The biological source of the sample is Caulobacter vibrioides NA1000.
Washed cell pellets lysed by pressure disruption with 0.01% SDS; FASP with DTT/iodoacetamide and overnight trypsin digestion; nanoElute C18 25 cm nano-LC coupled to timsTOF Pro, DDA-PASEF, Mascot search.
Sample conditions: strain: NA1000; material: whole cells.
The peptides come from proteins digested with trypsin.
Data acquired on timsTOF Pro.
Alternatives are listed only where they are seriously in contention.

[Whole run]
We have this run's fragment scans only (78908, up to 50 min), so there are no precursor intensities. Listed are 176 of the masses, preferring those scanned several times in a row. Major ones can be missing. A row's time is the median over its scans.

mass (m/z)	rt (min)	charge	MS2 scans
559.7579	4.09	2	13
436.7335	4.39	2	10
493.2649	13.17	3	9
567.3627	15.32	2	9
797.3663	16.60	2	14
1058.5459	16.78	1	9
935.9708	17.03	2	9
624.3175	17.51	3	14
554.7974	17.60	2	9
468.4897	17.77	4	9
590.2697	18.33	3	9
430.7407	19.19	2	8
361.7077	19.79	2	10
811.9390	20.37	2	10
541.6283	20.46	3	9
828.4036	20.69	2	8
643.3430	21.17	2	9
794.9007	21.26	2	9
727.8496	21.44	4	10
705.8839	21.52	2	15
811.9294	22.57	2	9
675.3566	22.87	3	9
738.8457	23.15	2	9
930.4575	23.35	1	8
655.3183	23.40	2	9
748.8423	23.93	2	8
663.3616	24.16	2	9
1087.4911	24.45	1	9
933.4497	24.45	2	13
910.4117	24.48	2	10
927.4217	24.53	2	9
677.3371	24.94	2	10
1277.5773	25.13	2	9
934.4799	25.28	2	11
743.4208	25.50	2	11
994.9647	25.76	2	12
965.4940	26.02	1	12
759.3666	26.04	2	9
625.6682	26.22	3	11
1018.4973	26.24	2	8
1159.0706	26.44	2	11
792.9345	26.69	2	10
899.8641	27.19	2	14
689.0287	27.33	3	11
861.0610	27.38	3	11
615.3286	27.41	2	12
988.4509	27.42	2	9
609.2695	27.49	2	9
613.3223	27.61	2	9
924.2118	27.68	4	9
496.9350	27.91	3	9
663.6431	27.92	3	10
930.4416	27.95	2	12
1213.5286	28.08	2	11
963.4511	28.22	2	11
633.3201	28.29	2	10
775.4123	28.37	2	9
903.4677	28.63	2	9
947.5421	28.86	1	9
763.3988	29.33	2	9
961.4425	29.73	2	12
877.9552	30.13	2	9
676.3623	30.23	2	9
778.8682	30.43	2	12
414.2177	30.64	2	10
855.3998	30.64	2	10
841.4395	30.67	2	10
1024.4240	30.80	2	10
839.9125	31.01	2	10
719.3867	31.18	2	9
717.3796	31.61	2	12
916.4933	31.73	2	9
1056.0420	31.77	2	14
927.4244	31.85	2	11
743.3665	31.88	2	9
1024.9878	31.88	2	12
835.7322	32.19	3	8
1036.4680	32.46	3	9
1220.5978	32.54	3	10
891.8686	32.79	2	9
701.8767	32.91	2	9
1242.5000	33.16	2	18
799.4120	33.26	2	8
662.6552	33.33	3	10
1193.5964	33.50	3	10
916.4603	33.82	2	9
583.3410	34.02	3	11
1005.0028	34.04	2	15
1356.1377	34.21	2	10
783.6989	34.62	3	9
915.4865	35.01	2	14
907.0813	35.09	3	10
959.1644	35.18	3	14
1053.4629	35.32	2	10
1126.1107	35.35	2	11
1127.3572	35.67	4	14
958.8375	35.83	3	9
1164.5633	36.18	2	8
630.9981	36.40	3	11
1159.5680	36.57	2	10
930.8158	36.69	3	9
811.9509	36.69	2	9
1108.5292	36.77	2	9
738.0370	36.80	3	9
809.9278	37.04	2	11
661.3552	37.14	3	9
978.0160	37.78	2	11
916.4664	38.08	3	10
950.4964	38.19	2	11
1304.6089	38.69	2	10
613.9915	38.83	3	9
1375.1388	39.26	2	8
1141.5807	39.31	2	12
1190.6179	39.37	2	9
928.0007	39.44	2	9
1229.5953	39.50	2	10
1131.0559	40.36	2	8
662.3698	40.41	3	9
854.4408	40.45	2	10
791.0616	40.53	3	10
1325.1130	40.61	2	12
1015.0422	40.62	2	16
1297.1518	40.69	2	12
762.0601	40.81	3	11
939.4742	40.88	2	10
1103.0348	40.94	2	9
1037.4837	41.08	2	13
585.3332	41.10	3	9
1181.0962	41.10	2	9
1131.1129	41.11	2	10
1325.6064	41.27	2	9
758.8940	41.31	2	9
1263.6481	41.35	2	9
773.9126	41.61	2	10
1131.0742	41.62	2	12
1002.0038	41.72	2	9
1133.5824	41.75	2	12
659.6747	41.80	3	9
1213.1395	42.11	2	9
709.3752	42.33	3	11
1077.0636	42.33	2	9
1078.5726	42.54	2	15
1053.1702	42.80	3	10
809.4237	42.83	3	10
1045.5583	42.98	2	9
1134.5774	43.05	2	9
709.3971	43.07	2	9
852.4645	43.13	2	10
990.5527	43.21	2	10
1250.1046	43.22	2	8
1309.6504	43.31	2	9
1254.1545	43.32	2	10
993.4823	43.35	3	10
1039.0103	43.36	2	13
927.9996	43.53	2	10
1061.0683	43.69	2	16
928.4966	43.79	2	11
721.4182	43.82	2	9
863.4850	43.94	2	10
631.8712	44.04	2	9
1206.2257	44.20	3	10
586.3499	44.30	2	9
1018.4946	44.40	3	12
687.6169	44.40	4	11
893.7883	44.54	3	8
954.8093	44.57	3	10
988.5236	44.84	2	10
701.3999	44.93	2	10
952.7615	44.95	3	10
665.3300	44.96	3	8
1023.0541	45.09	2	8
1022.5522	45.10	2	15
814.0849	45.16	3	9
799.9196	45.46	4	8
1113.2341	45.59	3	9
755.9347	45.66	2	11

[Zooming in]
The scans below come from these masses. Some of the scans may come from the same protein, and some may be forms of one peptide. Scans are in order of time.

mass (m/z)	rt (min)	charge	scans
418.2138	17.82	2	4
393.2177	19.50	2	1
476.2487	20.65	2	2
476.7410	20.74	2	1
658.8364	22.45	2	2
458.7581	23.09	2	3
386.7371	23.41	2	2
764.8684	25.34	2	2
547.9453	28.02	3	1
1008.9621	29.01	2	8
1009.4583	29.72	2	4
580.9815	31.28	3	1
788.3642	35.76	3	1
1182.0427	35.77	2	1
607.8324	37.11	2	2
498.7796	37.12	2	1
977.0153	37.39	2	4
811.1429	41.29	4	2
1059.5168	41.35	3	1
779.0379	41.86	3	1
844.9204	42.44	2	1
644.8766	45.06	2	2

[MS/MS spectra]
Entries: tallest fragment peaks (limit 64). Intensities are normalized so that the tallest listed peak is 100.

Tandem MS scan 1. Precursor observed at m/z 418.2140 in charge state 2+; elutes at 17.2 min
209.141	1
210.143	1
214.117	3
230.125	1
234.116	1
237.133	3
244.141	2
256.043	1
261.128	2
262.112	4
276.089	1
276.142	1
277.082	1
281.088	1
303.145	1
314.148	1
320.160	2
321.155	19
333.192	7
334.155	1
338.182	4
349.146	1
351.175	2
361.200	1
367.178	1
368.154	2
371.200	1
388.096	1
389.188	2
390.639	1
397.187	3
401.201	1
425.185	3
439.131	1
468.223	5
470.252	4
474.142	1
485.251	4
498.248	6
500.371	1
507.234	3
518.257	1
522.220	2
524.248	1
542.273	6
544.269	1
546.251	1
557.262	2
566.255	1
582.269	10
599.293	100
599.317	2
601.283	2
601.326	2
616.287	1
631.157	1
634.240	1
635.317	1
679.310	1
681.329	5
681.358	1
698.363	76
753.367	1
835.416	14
Candidates:
#1 HVGGFYR (confidence 99%)
From: TonB-dependent receptor (CCNA_03248, A0A0H3CB68)
Labelled peaks: 209.141 is a_2, 214.117 is VGG internal, 237.133 is b_2, 276.142 is b_3-H2O, 321.155 is y_2-NH3, 338.182 is y_2, 351.175 is b_4, 425.185 is GGFY internal, 468.223 is y_3-NH3, 470.252 is a_5, 485.251 is y_3, 498.248 is b_5, 542.273 is y_4, 582.269 is y_5-NH3, 599.293 is y_5, 681.329 is y_6-NH3, 698.363 is y_6, 835.416 is parent

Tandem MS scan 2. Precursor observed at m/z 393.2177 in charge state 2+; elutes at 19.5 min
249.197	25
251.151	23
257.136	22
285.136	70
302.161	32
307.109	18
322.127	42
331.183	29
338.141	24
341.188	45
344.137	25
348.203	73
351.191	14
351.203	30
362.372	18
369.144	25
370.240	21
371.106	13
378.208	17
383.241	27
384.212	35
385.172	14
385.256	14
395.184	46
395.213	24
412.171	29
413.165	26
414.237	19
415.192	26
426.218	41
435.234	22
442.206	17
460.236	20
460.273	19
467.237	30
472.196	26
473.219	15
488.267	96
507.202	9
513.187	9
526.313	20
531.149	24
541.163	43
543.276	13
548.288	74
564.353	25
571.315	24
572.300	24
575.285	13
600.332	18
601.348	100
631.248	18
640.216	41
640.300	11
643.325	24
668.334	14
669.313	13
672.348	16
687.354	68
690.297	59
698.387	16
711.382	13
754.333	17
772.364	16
Candidates:
#1 SPLHFKG (confidence 98%)
From: MobA-like NTP transferase domain protein (CCNA_01211, A0A0H3C7K8)
Labelled peaks: 341.188 is y_6-NH3 2+, 351.203 is y_3, 384.212 is parent-H2O 2+, 435.234 is b_4, 488.267 is y_4, 601.348 is y_5, 698.387 is y_6

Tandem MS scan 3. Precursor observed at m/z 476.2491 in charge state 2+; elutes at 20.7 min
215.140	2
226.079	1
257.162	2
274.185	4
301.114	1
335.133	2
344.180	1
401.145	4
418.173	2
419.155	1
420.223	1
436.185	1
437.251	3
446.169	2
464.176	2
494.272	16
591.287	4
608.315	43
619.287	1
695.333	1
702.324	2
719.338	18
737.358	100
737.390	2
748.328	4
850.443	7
Candidates:
#1 TLENGYVR (confidence 99%)
From: TonB-dependent receptor (CCNA_03248, A0A0H3CB68)
Labelled peaks: 215.140 is b_2, 257.162 is y_2-NH3, 274.185 is y_2, 301.114 is ENG internal, 335.133 is NGY internal, 344.180 is b_3, 420.223 is y_3-NH3, 437.251 is y_3, 464.176 is ENGY internal, 494.272 is y_4, 591.287 is y_5-NH3, 608.315 is y_5, 737.358 is y_6, 850.443 is y_7

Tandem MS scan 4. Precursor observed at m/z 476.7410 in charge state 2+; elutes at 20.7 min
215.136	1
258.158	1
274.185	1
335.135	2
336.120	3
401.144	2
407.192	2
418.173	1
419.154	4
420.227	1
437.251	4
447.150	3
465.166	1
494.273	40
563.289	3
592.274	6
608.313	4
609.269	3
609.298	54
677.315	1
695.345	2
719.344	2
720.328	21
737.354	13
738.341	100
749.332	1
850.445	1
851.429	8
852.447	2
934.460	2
Compared with scan 3, this peptide measures about 0.98 Da heavier. Shared peaks include scan 3's b_2, y_2, y_3 and y_4. Moved by the same mass: that scan's y_5 to 609.298, y_6 to 738.341, y_7 to 851.429.
Candidates:
#1 TLEN[+0.9840]GYVR (confidence 99%)
From: TonB-dependent receptor (CCNA_03248, A0A0H3CB68)
Labelled peaks: 215.136 is b_2, 274.185 is y_2, 336.120 is N[+0.9840]GY internal, 420.227 is y_3-NH3, 437.251 is y_3, 494.273 is y_4, 592.274 is y_5-NH3, 609.298 is y_5, 720.328 is y_6-H2O, 738.341 is y_6, 851.429 is y_7

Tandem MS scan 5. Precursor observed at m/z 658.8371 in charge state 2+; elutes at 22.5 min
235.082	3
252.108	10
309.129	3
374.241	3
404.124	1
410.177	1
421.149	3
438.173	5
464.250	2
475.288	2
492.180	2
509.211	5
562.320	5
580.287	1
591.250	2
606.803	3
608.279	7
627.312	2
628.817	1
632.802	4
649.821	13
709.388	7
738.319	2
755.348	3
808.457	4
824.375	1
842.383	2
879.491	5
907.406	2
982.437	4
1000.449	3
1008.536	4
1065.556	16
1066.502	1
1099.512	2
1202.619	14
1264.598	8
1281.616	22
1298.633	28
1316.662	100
Candidates:
#1 NHGEAVFSTGVAK (confidence 99%)
From: a variant or close relative of TonB-dependent receptor (CCNA_03248, A0A0H3CB68)
Labelled peaks: 235.082 is b_2-NH3, 252.108 is b_2, 309.129 is b_3, 374.241 is y_4, 410.177 is a_4, 421.149 is b_4-NH3, 438.173 is b_4, 475.288 is y_5, 492.180 is b_5-NH3, 509.211 is b_5, 562.320 is y_6, 580.287 is a_6, 591.250 is b_6-NH3, 608.279 is b_6, 709.388 is y_7, 738.319 is b_7-NH3, 755.348 is b_7, 808.457 is y_8, 824.375 is b_8-H2O, 842.383 is b_8, 879.491 is y_9, 982.437 is b_10-H2O, 1000.449 is b_10, 1008.536 is y_10, 1065.556 is y_11, 1099.512 is b_11, 1202.619 is y_12, 1316.662 is parent

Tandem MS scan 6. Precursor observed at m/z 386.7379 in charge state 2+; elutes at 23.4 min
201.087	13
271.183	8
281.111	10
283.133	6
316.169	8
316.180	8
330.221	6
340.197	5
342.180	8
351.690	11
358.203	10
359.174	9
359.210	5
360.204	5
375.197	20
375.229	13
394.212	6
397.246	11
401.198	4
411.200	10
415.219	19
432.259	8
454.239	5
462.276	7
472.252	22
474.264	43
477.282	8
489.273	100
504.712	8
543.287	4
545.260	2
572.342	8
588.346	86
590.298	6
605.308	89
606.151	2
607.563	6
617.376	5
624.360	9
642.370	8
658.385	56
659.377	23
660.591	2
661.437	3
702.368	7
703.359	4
Candidates:
#1 IAVGGSLR (confidence 99%)
From: a variant or close relative of TonB-dependent receptor (CCNA_03248, A0A0H3CB68)
Labelled peaks: 358.203 is y_3-NH3, 375.229 is y_3, 415.219 is y_4-NH3, 432.259 is y_4, 472.252 is y_5-NH3, 489.273 is y_5, 588.346 is y_6, 659.377 is y_7

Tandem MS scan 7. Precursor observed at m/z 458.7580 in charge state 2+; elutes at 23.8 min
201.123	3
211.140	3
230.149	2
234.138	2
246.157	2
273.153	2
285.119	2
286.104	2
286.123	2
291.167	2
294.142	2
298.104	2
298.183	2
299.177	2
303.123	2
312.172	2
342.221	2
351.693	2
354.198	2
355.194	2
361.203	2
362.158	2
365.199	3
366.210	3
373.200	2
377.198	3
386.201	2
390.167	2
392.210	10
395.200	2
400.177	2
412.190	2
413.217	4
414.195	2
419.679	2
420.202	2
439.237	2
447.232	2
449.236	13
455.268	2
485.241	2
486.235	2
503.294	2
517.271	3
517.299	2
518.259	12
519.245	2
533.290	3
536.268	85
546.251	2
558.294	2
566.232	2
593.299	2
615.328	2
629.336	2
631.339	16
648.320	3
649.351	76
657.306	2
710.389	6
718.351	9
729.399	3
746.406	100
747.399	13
Candidates:
#1 GLPLSGTGSK (confidence 99%)
From: TonB-dependent receptor (CCNA_03248, A0A0H3CB68)
Labelled peaks: 201.123 is LS internal, 273.153 is y_3-H2O, 291.167 is y_3, 449.236 is y_5, 518.259 is y_6-H2O, 519.245 is y_6-NH3, 536.268 is y_6, 631.339 is y_7-H2O, 649.351 is y_7, 746.406 is y_8

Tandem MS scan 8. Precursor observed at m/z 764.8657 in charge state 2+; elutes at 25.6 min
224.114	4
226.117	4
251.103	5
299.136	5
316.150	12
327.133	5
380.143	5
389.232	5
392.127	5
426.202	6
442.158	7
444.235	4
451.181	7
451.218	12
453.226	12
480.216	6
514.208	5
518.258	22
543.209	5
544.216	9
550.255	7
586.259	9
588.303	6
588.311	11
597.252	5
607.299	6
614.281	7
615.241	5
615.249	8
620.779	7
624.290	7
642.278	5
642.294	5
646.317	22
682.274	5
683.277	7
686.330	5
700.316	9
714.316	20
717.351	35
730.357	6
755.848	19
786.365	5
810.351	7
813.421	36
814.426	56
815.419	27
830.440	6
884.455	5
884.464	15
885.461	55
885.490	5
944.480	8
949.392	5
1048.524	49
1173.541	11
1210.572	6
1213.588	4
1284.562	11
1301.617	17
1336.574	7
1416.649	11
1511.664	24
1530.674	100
Candidates:
#1 LDQNNNLAQDDLR (confidence 90%)
From: a variant or close relative of TonB-dependent receptor (CCNA_03248, A0A0H3CB68)
Labelled peaks: 518.258 is y_4, 646.317 is y_5, 682.274 is b_6-NH3, 717.351 is y_6, 830.440 is y_7, 944.480 is y_8
Probable second peptide in the scan: VTDYYAPQAEGGVR [z=2] - 316.150 is b_3, 588.311 is y_6, 642.278 is b_5, 813.421 is y_8, 884.464 is y_9

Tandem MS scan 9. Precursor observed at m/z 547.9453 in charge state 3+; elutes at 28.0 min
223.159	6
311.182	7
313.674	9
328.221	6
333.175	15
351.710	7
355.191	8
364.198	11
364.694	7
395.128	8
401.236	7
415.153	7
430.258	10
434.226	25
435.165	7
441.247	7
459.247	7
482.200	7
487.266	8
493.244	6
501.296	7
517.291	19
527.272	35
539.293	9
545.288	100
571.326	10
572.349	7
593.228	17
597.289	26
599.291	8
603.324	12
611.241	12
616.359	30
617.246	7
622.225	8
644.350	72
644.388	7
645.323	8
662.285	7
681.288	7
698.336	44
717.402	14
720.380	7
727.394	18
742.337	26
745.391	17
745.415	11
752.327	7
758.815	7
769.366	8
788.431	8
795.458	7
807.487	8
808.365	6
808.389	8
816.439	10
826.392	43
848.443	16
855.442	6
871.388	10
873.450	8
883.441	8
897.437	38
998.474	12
Candidates:
#1 RGPFSVTAGATYTDAK (confidence 99%)
From: a variant or close relative of TonB-dependent receptor (CCNA_03248, A0A0H3CB68)
Labelled peaks: 311.182 is b_3, 313.674 is b_6-H2O 2+, 333.175 is y_3, 364.198 is b_7-H2O 2+, 364.694 is b_7-NH3 2+, 434.226 is y_4, 517.291 is a_5, 527.272 is b_5-H2O, 545.288 is b_5, 597.289 is y_5, 616.359 is a_6, 644.350 is b_6, 698.336 is y_6, 717.402 is a_7, 727.394 is b_7-H2O, 745.391 is b_7, 769.366 is y_7, 808.389 is y_8-H2O, 816.439 is b_8, 826.392 is y_8, 855.442 is b_9-H2O, 873.450 is b_9, 897.437 is y_9, 998.474 is y_10

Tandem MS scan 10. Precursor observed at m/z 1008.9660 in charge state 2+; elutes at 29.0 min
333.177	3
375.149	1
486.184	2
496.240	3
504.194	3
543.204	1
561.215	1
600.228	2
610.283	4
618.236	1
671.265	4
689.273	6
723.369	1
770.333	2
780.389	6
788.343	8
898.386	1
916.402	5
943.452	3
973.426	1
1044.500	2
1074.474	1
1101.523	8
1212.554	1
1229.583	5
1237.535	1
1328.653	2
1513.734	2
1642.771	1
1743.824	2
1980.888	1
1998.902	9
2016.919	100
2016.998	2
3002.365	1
Candidates:
#1 TGDTEGGAVQGTYGLNYGEK (confidence 99%)
From: TonB-dependent receptor (CCNA_03248, A0A0H3CB68)
Labelled peaks: 333.177 is y_3, 375.149 is b_4, 486.184 is b_5-H2O, 496.240 is y_4, 504.194 is b_5, 543.204 is b_6-H2O, 561.215 is b_6, 600.228 is b_7-H2O, 610.283 is y_5, 618.236 is b_7, 671.265 is b_8-H2O, 689.273 is b_8, 723.369 is y_6, 770.333 is b_9-H2O, 780.389 is y_7, 788.343 is b_9, 898.386 is b_10-H2O, 916.402 is b_10, 943.452 is y_8, 973.426 is b_11, 1044.500 is y_9, 1074.474 is b_12, 1101.523 is y_10, 1212.554 is y_11-NH3, 1229.583 is y_11, 1237.535 is b_13, 1328.653 is y_12, 1513.734 is y_15, 1642.771 is y_16, 1743.824 is y_17, 2016.919 is parent

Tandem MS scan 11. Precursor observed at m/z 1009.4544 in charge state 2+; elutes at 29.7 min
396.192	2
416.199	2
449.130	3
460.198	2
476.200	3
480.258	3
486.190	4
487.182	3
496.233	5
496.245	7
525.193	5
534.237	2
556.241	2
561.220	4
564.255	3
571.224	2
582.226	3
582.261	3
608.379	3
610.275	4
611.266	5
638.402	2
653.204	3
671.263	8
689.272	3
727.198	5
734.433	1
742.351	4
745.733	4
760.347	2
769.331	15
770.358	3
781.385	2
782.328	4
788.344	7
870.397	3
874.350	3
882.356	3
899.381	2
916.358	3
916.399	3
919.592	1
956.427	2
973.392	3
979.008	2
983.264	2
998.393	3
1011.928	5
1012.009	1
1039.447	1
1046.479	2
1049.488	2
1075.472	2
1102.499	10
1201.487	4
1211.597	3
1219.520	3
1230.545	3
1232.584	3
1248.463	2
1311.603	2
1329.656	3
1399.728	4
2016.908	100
Relative to scan 10, the neutral mass is about 0.98 Da heavier. Shared peaks include that scan's b_6, b_8, b_9, b_10 and y_4. Moved by the same mass: that scan's y_5 to 611.266, y_10 to 1102.499, y_11 to 1230.545, y_12 to 1329.656.
Candidates:
#1 TGDTEGGAVQGTYGLN[+0.9840]YGEK (confidence 85%)
From: TonB-dependent receptor (CCNA_03248, A0A0H3CB68)
Labelled peaks: 486.190 is b_5-H2O, 496.245 is y_4, 561.220 is b_6, 611.266 is y_5, 671.263 is b_8-H2O, 689.272 is b_8, 760.347 is a_9, 781.385 is y_7, 788.344 is b_9, 899.381 is b_10-NH3, 916.399 is b_10, 1102.499 is y_10, 1219.520 is b_13-H2O, 1230.545 is y_11, 1311.603 is y_12-H2O, 1329.656 is y_12

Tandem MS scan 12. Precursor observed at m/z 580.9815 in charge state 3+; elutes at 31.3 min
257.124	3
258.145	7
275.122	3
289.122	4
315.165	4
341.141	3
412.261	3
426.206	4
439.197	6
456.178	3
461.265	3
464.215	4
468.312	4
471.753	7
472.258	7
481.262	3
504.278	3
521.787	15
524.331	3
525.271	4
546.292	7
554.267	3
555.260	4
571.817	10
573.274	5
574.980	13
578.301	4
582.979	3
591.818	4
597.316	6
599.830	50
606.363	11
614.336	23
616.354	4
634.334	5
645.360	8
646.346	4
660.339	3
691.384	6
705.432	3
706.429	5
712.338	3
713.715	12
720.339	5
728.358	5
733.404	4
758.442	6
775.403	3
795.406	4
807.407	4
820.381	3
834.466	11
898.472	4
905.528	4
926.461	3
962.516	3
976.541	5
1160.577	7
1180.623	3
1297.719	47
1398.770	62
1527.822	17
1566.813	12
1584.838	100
Candidates:
#1 GVGETVGVVTLDGRPER (confidence 99%)
From: Ribonuclease, CafA family (CCNA_02426, A0A0H3C9R2)
Labelled peaks: 258.145 is TVG internal, 426.206 is b_5-H2O, 472.258 is y_8 2+, 521.787 is y_9 2+, 525.271 is b_6-H2O, 574.980 is parent-H2O 3+, 597.316 is y_5-NH3, 599.830 is y_11 2+, 614.336 is y_5, 691.384 is y_13-NH3 2+, 712.338 is y_6-NH3, 775.403 is b_16-NH3 2+, 926.461 is y_8-NH3, 1297.719 is y_12, 1398.770 is y_13, 1527.822 is y_14, 1566.813 is b_16, 1584.838 is y_15
Probable second peptide in the scan: GQAAEVFIGAAK [z=2] - 257.124 is b_3, 606.363 is y_6, 705.432 is y_7, 976.541 is y_10

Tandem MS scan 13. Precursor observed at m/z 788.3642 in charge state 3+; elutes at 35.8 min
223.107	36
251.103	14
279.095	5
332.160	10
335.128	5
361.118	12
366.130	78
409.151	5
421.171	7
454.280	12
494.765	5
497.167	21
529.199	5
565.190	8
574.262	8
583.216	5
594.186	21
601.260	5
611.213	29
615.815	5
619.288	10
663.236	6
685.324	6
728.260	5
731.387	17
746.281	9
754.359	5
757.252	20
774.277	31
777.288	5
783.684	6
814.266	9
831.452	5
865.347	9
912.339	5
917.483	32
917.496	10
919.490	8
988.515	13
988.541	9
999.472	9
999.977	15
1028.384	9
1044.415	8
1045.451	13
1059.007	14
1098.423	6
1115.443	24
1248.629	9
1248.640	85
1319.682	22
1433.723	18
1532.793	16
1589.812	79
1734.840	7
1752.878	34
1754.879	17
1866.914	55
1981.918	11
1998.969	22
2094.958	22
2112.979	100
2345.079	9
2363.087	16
Candidates:
#1 SYDMNYGVNAPYASVNYHIGK (confidence 99%)
From: a variant or close relative of TonB-dependent receptor (CCNA_03248, A0A0H3CB68)
Labelled peaks: 223.107 is a_2, 251.103 is b_2, 279.095 is YD internal, 332.160 is APY internal, 361.118 is DMN internal, 366.130 is b_3, 409.151 is MNY internal, 454.280 is y_4, 494.765 is y_9 2+, 497.167 is b_4, 583.216 is a_5, 594.186 is b_5-NH3, 611.213 is b_5, 615.815 is y_11-H2O 2+, 731.387 is y_6, 746.281 is a_6, 757.252 is b_6-NH3, 774.277 is b_6, 814.266 is b_7-NH3, 912.339 is b_8-H2O, 917.483 is y_8, 988.515 is y_9, 999.472 is y_18 2+, 999.977 is y_18 2+ M+1, 1044.415 is b_9, 1098.423 is b_10-NH3, 1115.443 is b_10, 1248.640 is y_11, 1319.682 is y_12, 1433.723 is y_13, 1532.793 is y_14, 1589.812 is y_15, 1734.840 is y_16-H2O, 1752.878 is y_16, 1866.914 is y_17, 2094.958 is y_19-H2O, 2112.979 is y_19, 2363.087 is parent

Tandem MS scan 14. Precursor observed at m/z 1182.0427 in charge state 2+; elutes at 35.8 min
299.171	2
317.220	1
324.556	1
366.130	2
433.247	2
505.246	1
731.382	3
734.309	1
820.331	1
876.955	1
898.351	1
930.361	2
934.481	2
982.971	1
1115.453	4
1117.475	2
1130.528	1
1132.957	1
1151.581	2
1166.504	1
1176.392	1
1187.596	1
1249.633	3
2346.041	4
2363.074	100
Same neutral mass as scan 13, in a different charge state and at about the same time. Shared peaks include scan 13's b_3, b_10 and y_6.
Candidates:
#1 SYDMNYGVNAPYASVNYHIGK (confidence 90%)
From: a variant or close relative of TonB-dependent receptor (CCNA_03248, A0A0H3CB68)
Labelled peaks: 317.220 is y_3, 366.130 is b_3, 731.382 is y_6, 876.955 is y_16 2+, 930.361 is b_8, 1115.453 is b_10, 1151.581 is y_10, 2363.074 is parent

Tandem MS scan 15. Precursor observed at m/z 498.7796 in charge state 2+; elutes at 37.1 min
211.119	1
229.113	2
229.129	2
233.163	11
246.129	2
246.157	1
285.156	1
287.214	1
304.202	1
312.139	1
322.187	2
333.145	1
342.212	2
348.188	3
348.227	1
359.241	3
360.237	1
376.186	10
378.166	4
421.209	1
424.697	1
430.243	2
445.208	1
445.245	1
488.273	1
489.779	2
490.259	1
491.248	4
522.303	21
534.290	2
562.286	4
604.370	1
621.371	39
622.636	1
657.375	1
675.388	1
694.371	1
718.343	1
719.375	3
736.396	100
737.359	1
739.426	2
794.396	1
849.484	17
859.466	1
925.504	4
Candidates:
#1 FIDVYLAR (confidence 99%)
From: Phosphoglycolate phosphatase (gph, Q9A5Z2)
Labelled peaks: 229.129 is y_2-NH3, 233.163 is a_2, 246.157 is y_2, 342.212 is y_3-NH3, 348.188 is a_3, 359.241 is y_3, 376.186 is b_3, 378.166 is DVY internal, 489.779 is parent-H2O 2+, 490.259 is parent-NH3 2+, 491.248 is IDVY internal, 522.303 is y_4, 621.371 is y_5, 719.375 is y_6-NH3, 736.396 is y_6, 849.484 is y_7

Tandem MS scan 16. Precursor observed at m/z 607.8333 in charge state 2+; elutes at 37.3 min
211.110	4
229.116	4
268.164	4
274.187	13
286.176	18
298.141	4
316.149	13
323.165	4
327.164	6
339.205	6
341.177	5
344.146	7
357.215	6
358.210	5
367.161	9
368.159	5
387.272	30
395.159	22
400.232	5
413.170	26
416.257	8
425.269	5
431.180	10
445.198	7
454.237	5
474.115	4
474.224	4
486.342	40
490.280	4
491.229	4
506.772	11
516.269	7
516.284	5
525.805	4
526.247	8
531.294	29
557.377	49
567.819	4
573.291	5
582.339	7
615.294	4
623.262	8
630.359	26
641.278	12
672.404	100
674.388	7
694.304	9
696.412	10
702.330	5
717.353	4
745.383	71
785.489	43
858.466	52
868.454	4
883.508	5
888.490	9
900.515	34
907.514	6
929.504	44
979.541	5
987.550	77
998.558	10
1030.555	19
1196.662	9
Candidates:
#1 ALTAIDVDLGAR (confidence 90%)
From: Ribonuclease, CafA family (CCNA_02426, A0A0H3C9R2)
Labelled peaks: 268.164 is b_3-H2O, 286.176 is b_3, 339.205 is b_4-H2O, 357.215 is b_4, 416.257 is y_4, 506.772 is y_10-H2O 2+, 531.294 is y_5, 630.359 is y_6, 745.383 is y_7, 858.466 is y_8, 929.504 is y_9, 1030.555 is y_10
Probable second peptide in the scan: EVSDLDAVLVR [z=2] - 229.116 is b_2, 274.187 is y_2, 316.149 is b_3, 387.272 is y_3, 431.180 is b_4, 486.342 is y_4, 557.377 is y_5, 672.404 is y_6, 785.489 is y_7, 900.515 is y_8, 987.550 is y_9

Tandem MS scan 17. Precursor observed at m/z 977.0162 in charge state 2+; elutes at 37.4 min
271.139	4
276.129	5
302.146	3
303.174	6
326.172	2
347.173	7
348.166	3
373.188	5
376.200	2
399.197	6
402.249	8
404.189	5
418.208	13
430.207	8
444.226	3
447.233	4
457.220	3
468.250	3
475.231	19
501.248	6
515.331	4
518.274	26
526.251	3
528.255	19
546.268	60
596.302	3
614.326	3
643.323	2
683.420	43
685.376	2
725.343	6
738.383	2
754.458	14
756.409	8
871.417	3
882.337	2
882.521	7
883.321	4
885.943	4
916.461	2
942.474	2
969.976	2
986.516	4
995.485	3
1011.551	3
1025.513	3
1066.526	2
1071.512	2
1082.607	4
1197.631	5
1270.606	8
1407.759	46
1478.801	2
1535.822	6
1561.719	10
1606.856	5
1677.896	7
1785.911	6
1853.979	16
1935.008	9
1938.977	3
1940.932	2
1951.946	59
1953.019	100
Candidates:
#1 GFAAAGAPLDAEQAPALVQR (confidence 99%)
From: Phosphoglycolate phosphatase (gph, Q9A5Z2)
Labelled peaks: 271.139 is AAAG internal, 276.129 is b_3, 303.174 is y_2, 326.172 is PLD internal, 347.173 is b_4, 402.249 is y_3, 418.208 is b_5, 447.233 is a_6, 457.220 is b_6-H2O, 475.231 is b_6, 515.331 is y_4, 518.274 is a_7, 526.251 is PLDAE internal, 528.255 is b_7-H2O, 546.268 is b_7, 643.323 is b_8, 683.420 is y_6, 738.383 is b_9-H2O, 754.458 is y_7, 756.409 is b_9, 882.521 is y_8, 942.474 is b_11, 1011.551 is y_9, 1071.512 is b_12, 1082.607 is y_10, 1197.631 is y_11, 1270.606 is b_14, 1407.759 is y_13, 1478.801 is y_14, 1535.822 is y_15, 1606.856 is y_16, 1677.896 is y_17, 1953.019 is parent

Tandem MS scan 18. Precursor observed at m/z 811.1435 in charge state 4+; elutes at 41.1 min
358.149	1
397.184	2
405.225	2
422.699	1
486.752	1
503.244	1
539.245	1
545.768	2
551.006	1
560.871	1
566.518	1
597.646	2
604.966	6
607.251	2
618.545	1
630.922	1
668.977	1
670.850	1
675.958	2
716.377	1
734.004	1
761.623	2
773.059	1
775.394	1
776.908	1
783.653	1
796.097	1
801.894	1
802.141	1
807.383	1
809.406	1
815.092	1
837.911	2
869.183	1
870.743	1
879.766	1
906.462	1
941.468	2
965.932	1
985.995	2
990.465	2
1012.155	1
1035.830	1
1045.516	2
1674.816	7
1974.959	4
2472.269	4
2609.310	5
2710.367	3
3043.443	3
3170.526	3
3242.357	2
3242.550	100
Candidates:
#1 AEMAETHGVEVLYHGADMTRPIEIADMVR (confidence 90%)
From: D-xylose 1-dehydrogenase (CCNA_03495, A0A0H3CDF4)
Labelled peaks: 405.225 is y_3, 716.377 is y_12 2+, 809.406 is y_14 2+, 837.911 is y_15 2+, 906.462 is y_16 2+, 1674.816 is y_15, 1974.959 is y_17, 2472.269 is y_22, 2609.310 is y_23, 2710.367 is y_24, 3170.526 is y_28

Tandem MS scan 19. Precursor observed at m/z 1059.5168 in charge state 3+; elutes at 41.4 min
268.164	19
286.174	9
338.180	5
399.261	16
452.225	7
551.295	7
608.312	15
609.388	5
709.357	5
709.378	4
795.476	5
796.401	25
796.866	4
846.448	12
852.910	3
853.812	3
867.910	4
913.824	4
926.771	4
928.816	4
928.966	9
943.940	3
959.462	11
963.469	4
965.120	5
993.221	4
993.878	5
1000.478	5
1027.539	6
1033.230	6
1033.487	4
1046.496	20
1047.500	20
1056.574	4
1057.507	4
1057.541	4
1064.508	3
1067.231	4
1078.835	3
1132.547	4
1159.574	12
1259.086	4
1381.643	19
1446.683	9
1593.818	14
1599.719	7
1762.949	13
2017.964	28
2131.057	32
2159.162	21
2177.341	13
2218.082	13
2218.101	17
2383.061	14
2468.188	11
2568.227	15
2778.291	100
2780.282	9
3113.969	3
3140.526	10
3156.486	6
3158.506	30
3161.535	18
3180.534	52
Candidates:
#1 VSVLPLGQPGHVDYDYNYLSYSTGVNYR (confidence 99%)
From: a variant or close relative of TonB-dependent receptor (CCNA_03248, A0A0H3CB68)
Labelled peaks: 268.164 is b_3-H2O, 286.174 is b_3, 338.180 is y_2, 399.261 is b_4, 452.225 is y_3, 551.295 is y_4, 608.312 is y_5, 609.388 is b_6, 709.357 is y_6, 796.401 is y_7, 959.462 is y_8, 1000.478 is b_18-H2O 2+, 1046.496 is y_9, 1047.500 is y_9 M+1, 1057.507 is b_19-NH3 2+, 1159.574 is y_10, 1599.719 is y_13, 2017.964 is b_18, 2131.057 is b_19, 2218.082 is b_20, 2383.061 is y_20, 2468.188 is b_22, 2778.291 is y_24

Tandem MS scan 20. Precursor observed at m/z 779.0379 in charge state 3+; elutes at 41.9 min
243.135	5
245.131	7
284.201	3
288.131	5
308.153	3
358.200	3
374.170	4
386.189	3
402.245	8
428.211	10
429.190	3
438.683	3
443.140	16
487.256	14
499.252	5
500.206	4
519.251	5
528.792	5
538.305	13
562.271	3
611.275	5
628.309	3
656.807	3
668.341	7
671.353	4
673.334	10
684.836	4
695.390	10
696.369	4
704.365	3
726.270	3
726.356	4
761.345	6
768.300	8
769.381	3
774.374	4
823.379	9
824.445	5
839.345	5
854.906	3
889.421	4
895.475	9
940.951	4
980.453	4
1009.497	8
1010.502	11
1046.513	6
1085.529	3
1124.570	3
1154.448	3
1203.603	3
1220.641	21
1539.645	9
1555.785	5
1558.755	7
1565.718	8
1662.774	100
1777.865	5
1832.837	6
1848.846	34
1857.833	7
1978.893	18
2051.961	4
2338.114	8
Candidates:
#1 LMIEWPDDDPLDAEGVHGVAR (confidence 99%)
From: Ribonuclease, CafA family (CCNA_02426, A0A0H3C9R2)
Labelled peaks: 243.135 is IE internal, 245.131 is b_2, 402.245 is y_4, 443.140 is PDDD internal, 487.256 is b_4, 668.341 is y_13 2+, 673.334 is b_5, 695.390 is y_7, 823.379 is y_16-NH3 2+, 824.445 is y_8, 895.475 is y_9, 980.453 is y_18-H2O 2+, 1010.502 is y_10, 1203.603 is y_12-NH3, 1220.641 is y_12, 1565.718 is y_15, 1662.774 is y_16, 1848.846 is y_17

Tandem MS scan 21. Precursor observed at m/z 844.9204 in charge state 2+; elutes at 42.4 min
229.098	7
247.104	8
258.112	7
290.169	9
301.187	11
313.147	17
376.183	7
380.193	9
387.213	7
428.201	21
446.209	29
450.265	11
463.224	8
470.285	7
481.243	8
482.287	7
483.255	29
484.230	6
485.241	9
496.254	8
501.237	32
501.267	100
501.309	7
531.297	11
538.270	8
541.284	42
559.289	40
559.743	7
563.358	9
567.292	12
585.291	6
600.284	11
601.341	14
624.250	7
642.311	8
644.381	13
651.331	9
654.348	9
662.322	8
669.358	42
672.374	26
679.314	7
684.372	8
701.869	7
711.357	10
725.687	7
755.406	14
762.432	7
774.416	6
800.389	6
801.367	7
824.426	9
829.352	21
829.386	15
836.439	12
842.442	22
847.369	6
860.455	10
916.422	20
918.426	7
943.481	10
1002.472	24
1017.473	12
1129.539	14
Candidates:
#1 AC[+57.0215]ITLLTSC[+57.0215]PAPNTGL (confidence 99%)
From: Phosphoglycolate phosphatase (gph, Q9A5Z2)
Labelled peaks: 290.169 is y_3, 380.193 is PAPN internal, 428.201 is b_4-H2O, 446.209 is b_4, 481.243 is PAPNT internal, 483.255 is y_5-H2O, 501.267 is y_5, 531.297 is a_5, 541.284 is b_5-H2O, 559.289 is b_5, 644.381 is a_6, 669.358 is y_7, 672.374 is b_6, 755.406 is b_7-H2O, 829.386 is y_8, 842.442 is b_8-H2O, 860.455 is b_8, 916.422 is y_9, 1002.472 is b_9-H2O, 1017.473 is y_10

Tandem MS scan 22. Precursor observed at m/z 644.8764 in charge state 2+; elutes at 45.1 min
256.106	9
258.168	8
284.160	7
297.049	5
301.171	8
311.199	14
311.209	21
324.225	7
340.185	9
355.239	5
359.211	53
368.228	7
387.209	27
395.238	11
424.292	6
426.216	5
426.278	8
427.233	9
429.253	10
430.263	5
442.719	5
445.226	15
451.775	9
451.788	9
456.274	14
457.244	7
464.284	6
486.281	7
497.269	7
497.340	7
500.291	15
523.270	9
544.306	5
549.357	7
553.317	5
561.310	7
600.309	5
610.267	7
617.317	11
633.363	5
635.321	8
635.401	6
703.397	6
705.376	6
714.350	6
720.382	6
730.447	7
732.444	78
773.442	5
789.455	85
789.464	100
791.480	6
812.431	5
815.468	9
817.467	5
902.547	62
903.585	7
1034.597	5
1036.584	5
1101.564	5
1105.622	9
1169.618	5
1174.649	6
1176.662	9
Candidates:
#1 IAAMLGPSFLLR (confidence 90%)
From: MobA-like NTP transferase domain protein (CCNA_01211, A0A0H3C7K8)
Labelled peaks: 359.211 is a_4, 387.209 is b_4, 395.238 is y_7 2+, 451.775 is y_8 2+, 500.291 is b_5, 544.306 is y_10-NH3 2+, 732.444 is y_6, 789.464 is y_7, 902.547 is y_8

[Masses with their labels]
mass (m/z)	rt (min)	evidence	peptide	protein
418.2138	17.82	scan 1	HVGGFYR	TonB-dependent receptor (A0A0H3CB68)
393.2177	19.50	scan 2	SPLHFKG	MobA-like NTP transferase domain protein (A0A0H3C7K8)
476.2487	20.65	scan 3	TLENGYVR	TonB-dependent receptor (A0A0H3CB68)
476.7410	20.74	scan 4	TLEN[+0.9840]GYVR	TonB-dependent receptor (A0A0H3CB68)
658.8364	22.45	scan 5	NHGEAVFSTGVAK	a variant or close relative of TonB-dependent receptor (A0A0H3CB68)
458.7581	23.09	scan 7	GLPLSGTGSK	TonB-dependent receptor (A0A0H3CB68)
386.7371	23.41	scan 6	IAVGGSLR	a variant or close relative of TonB-dependent receptor (A0A0H3CB68)
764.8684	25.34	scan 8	LDQNNNLAQDDLR	a variant or close relative of TonB-dependent receptor (A0A0H3CB68)
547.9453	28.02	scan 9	RGPFSVTAGATYTDAK	a variant or close relative of TonB-dependent receptor (A0A0H3CB68)
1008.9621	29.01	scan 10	TGDTEGGAVQGTYGLNYGEK	TonB-dependent receptor (A0A0H3CB68)
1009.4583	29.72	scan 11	TGDTEGGAVQGTYGLN[+0.9840]YGEK	TonB-dependent receptor (A0A0H3CB68)
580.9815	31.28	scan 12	GVGETVGVVTLDGRPER	Ribonuclease, CafA family (A0A0H3C9R2)
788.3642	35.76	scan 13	SYDMNYGVNAPYASVNYHIGK	a variant or close relative of TonB-dependent receptor (A0A0H3CB68)
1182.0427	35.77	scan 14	SYDMNYGVNAPYASVNYHIGK	a variant or close relative of TonB-dependent receptor (A0A0H3CB68)
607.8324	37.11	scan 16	ALTAIDVDLGAR	Ribonuclease, CafA family (A0A0H3C9R2)
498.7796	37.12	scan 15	FIDVYLAR	gph
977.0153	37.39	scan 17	GFAAAGAPLDAEQAPALVQR	gph
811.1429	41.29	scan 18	AEMAETHGVEVLYHGADMTRPIEIADMVR	D-xylose 1-dehydrogenase (A0A0H3CDF4)
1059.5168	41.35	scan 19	VSVLPLGQPGHVDYDYNYLSYSTGVNYR	a variant or close relative of TonB-dependent receptor (A0A0H3CB68)
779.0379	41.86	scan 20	LMIEWPDDDPLDAEGVHGVAR	Ribonuclease, CafA family (A0A0H3C9R2)
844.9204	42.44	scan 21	AC[+57.0215]ITLLTSC[+57.0215]PAPNTGL	gph
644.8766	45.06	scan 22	IAAMLGPSFLLR	MobA-like NTP transferase domain protein (A0A0H3C7K8)

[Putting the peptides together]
- Scans 1, 3, 4, 5, 6, 7, 8, 9, 10, 11, 13, 14 and 19: 10 peptides of TonB-dependent receptor (CCNA_03248, A0A0H3CB68) or of its close relatives.
- Scans 2 and 22: 2 peptides of MobA-like NTP transferase domain protein (CCNA_01211, A0A0H3C7K8). These scans cover residues 219-230 and 285-291 of its 291 residues.
- Scans 12, 16 and 20: 3 peptides of Ribonuclease, CafA family (CCNA_02426, A0A0H3C9R2). These scans cover residues 16-53 and 176-187 of its 353 residues.
- Scans 15, 17 and 21: 3 peptides of Phosphoglycolate phosphatase (gph, Q9A5Z2). These scans cover residues 63-90 and 222-237 of its 237 residues.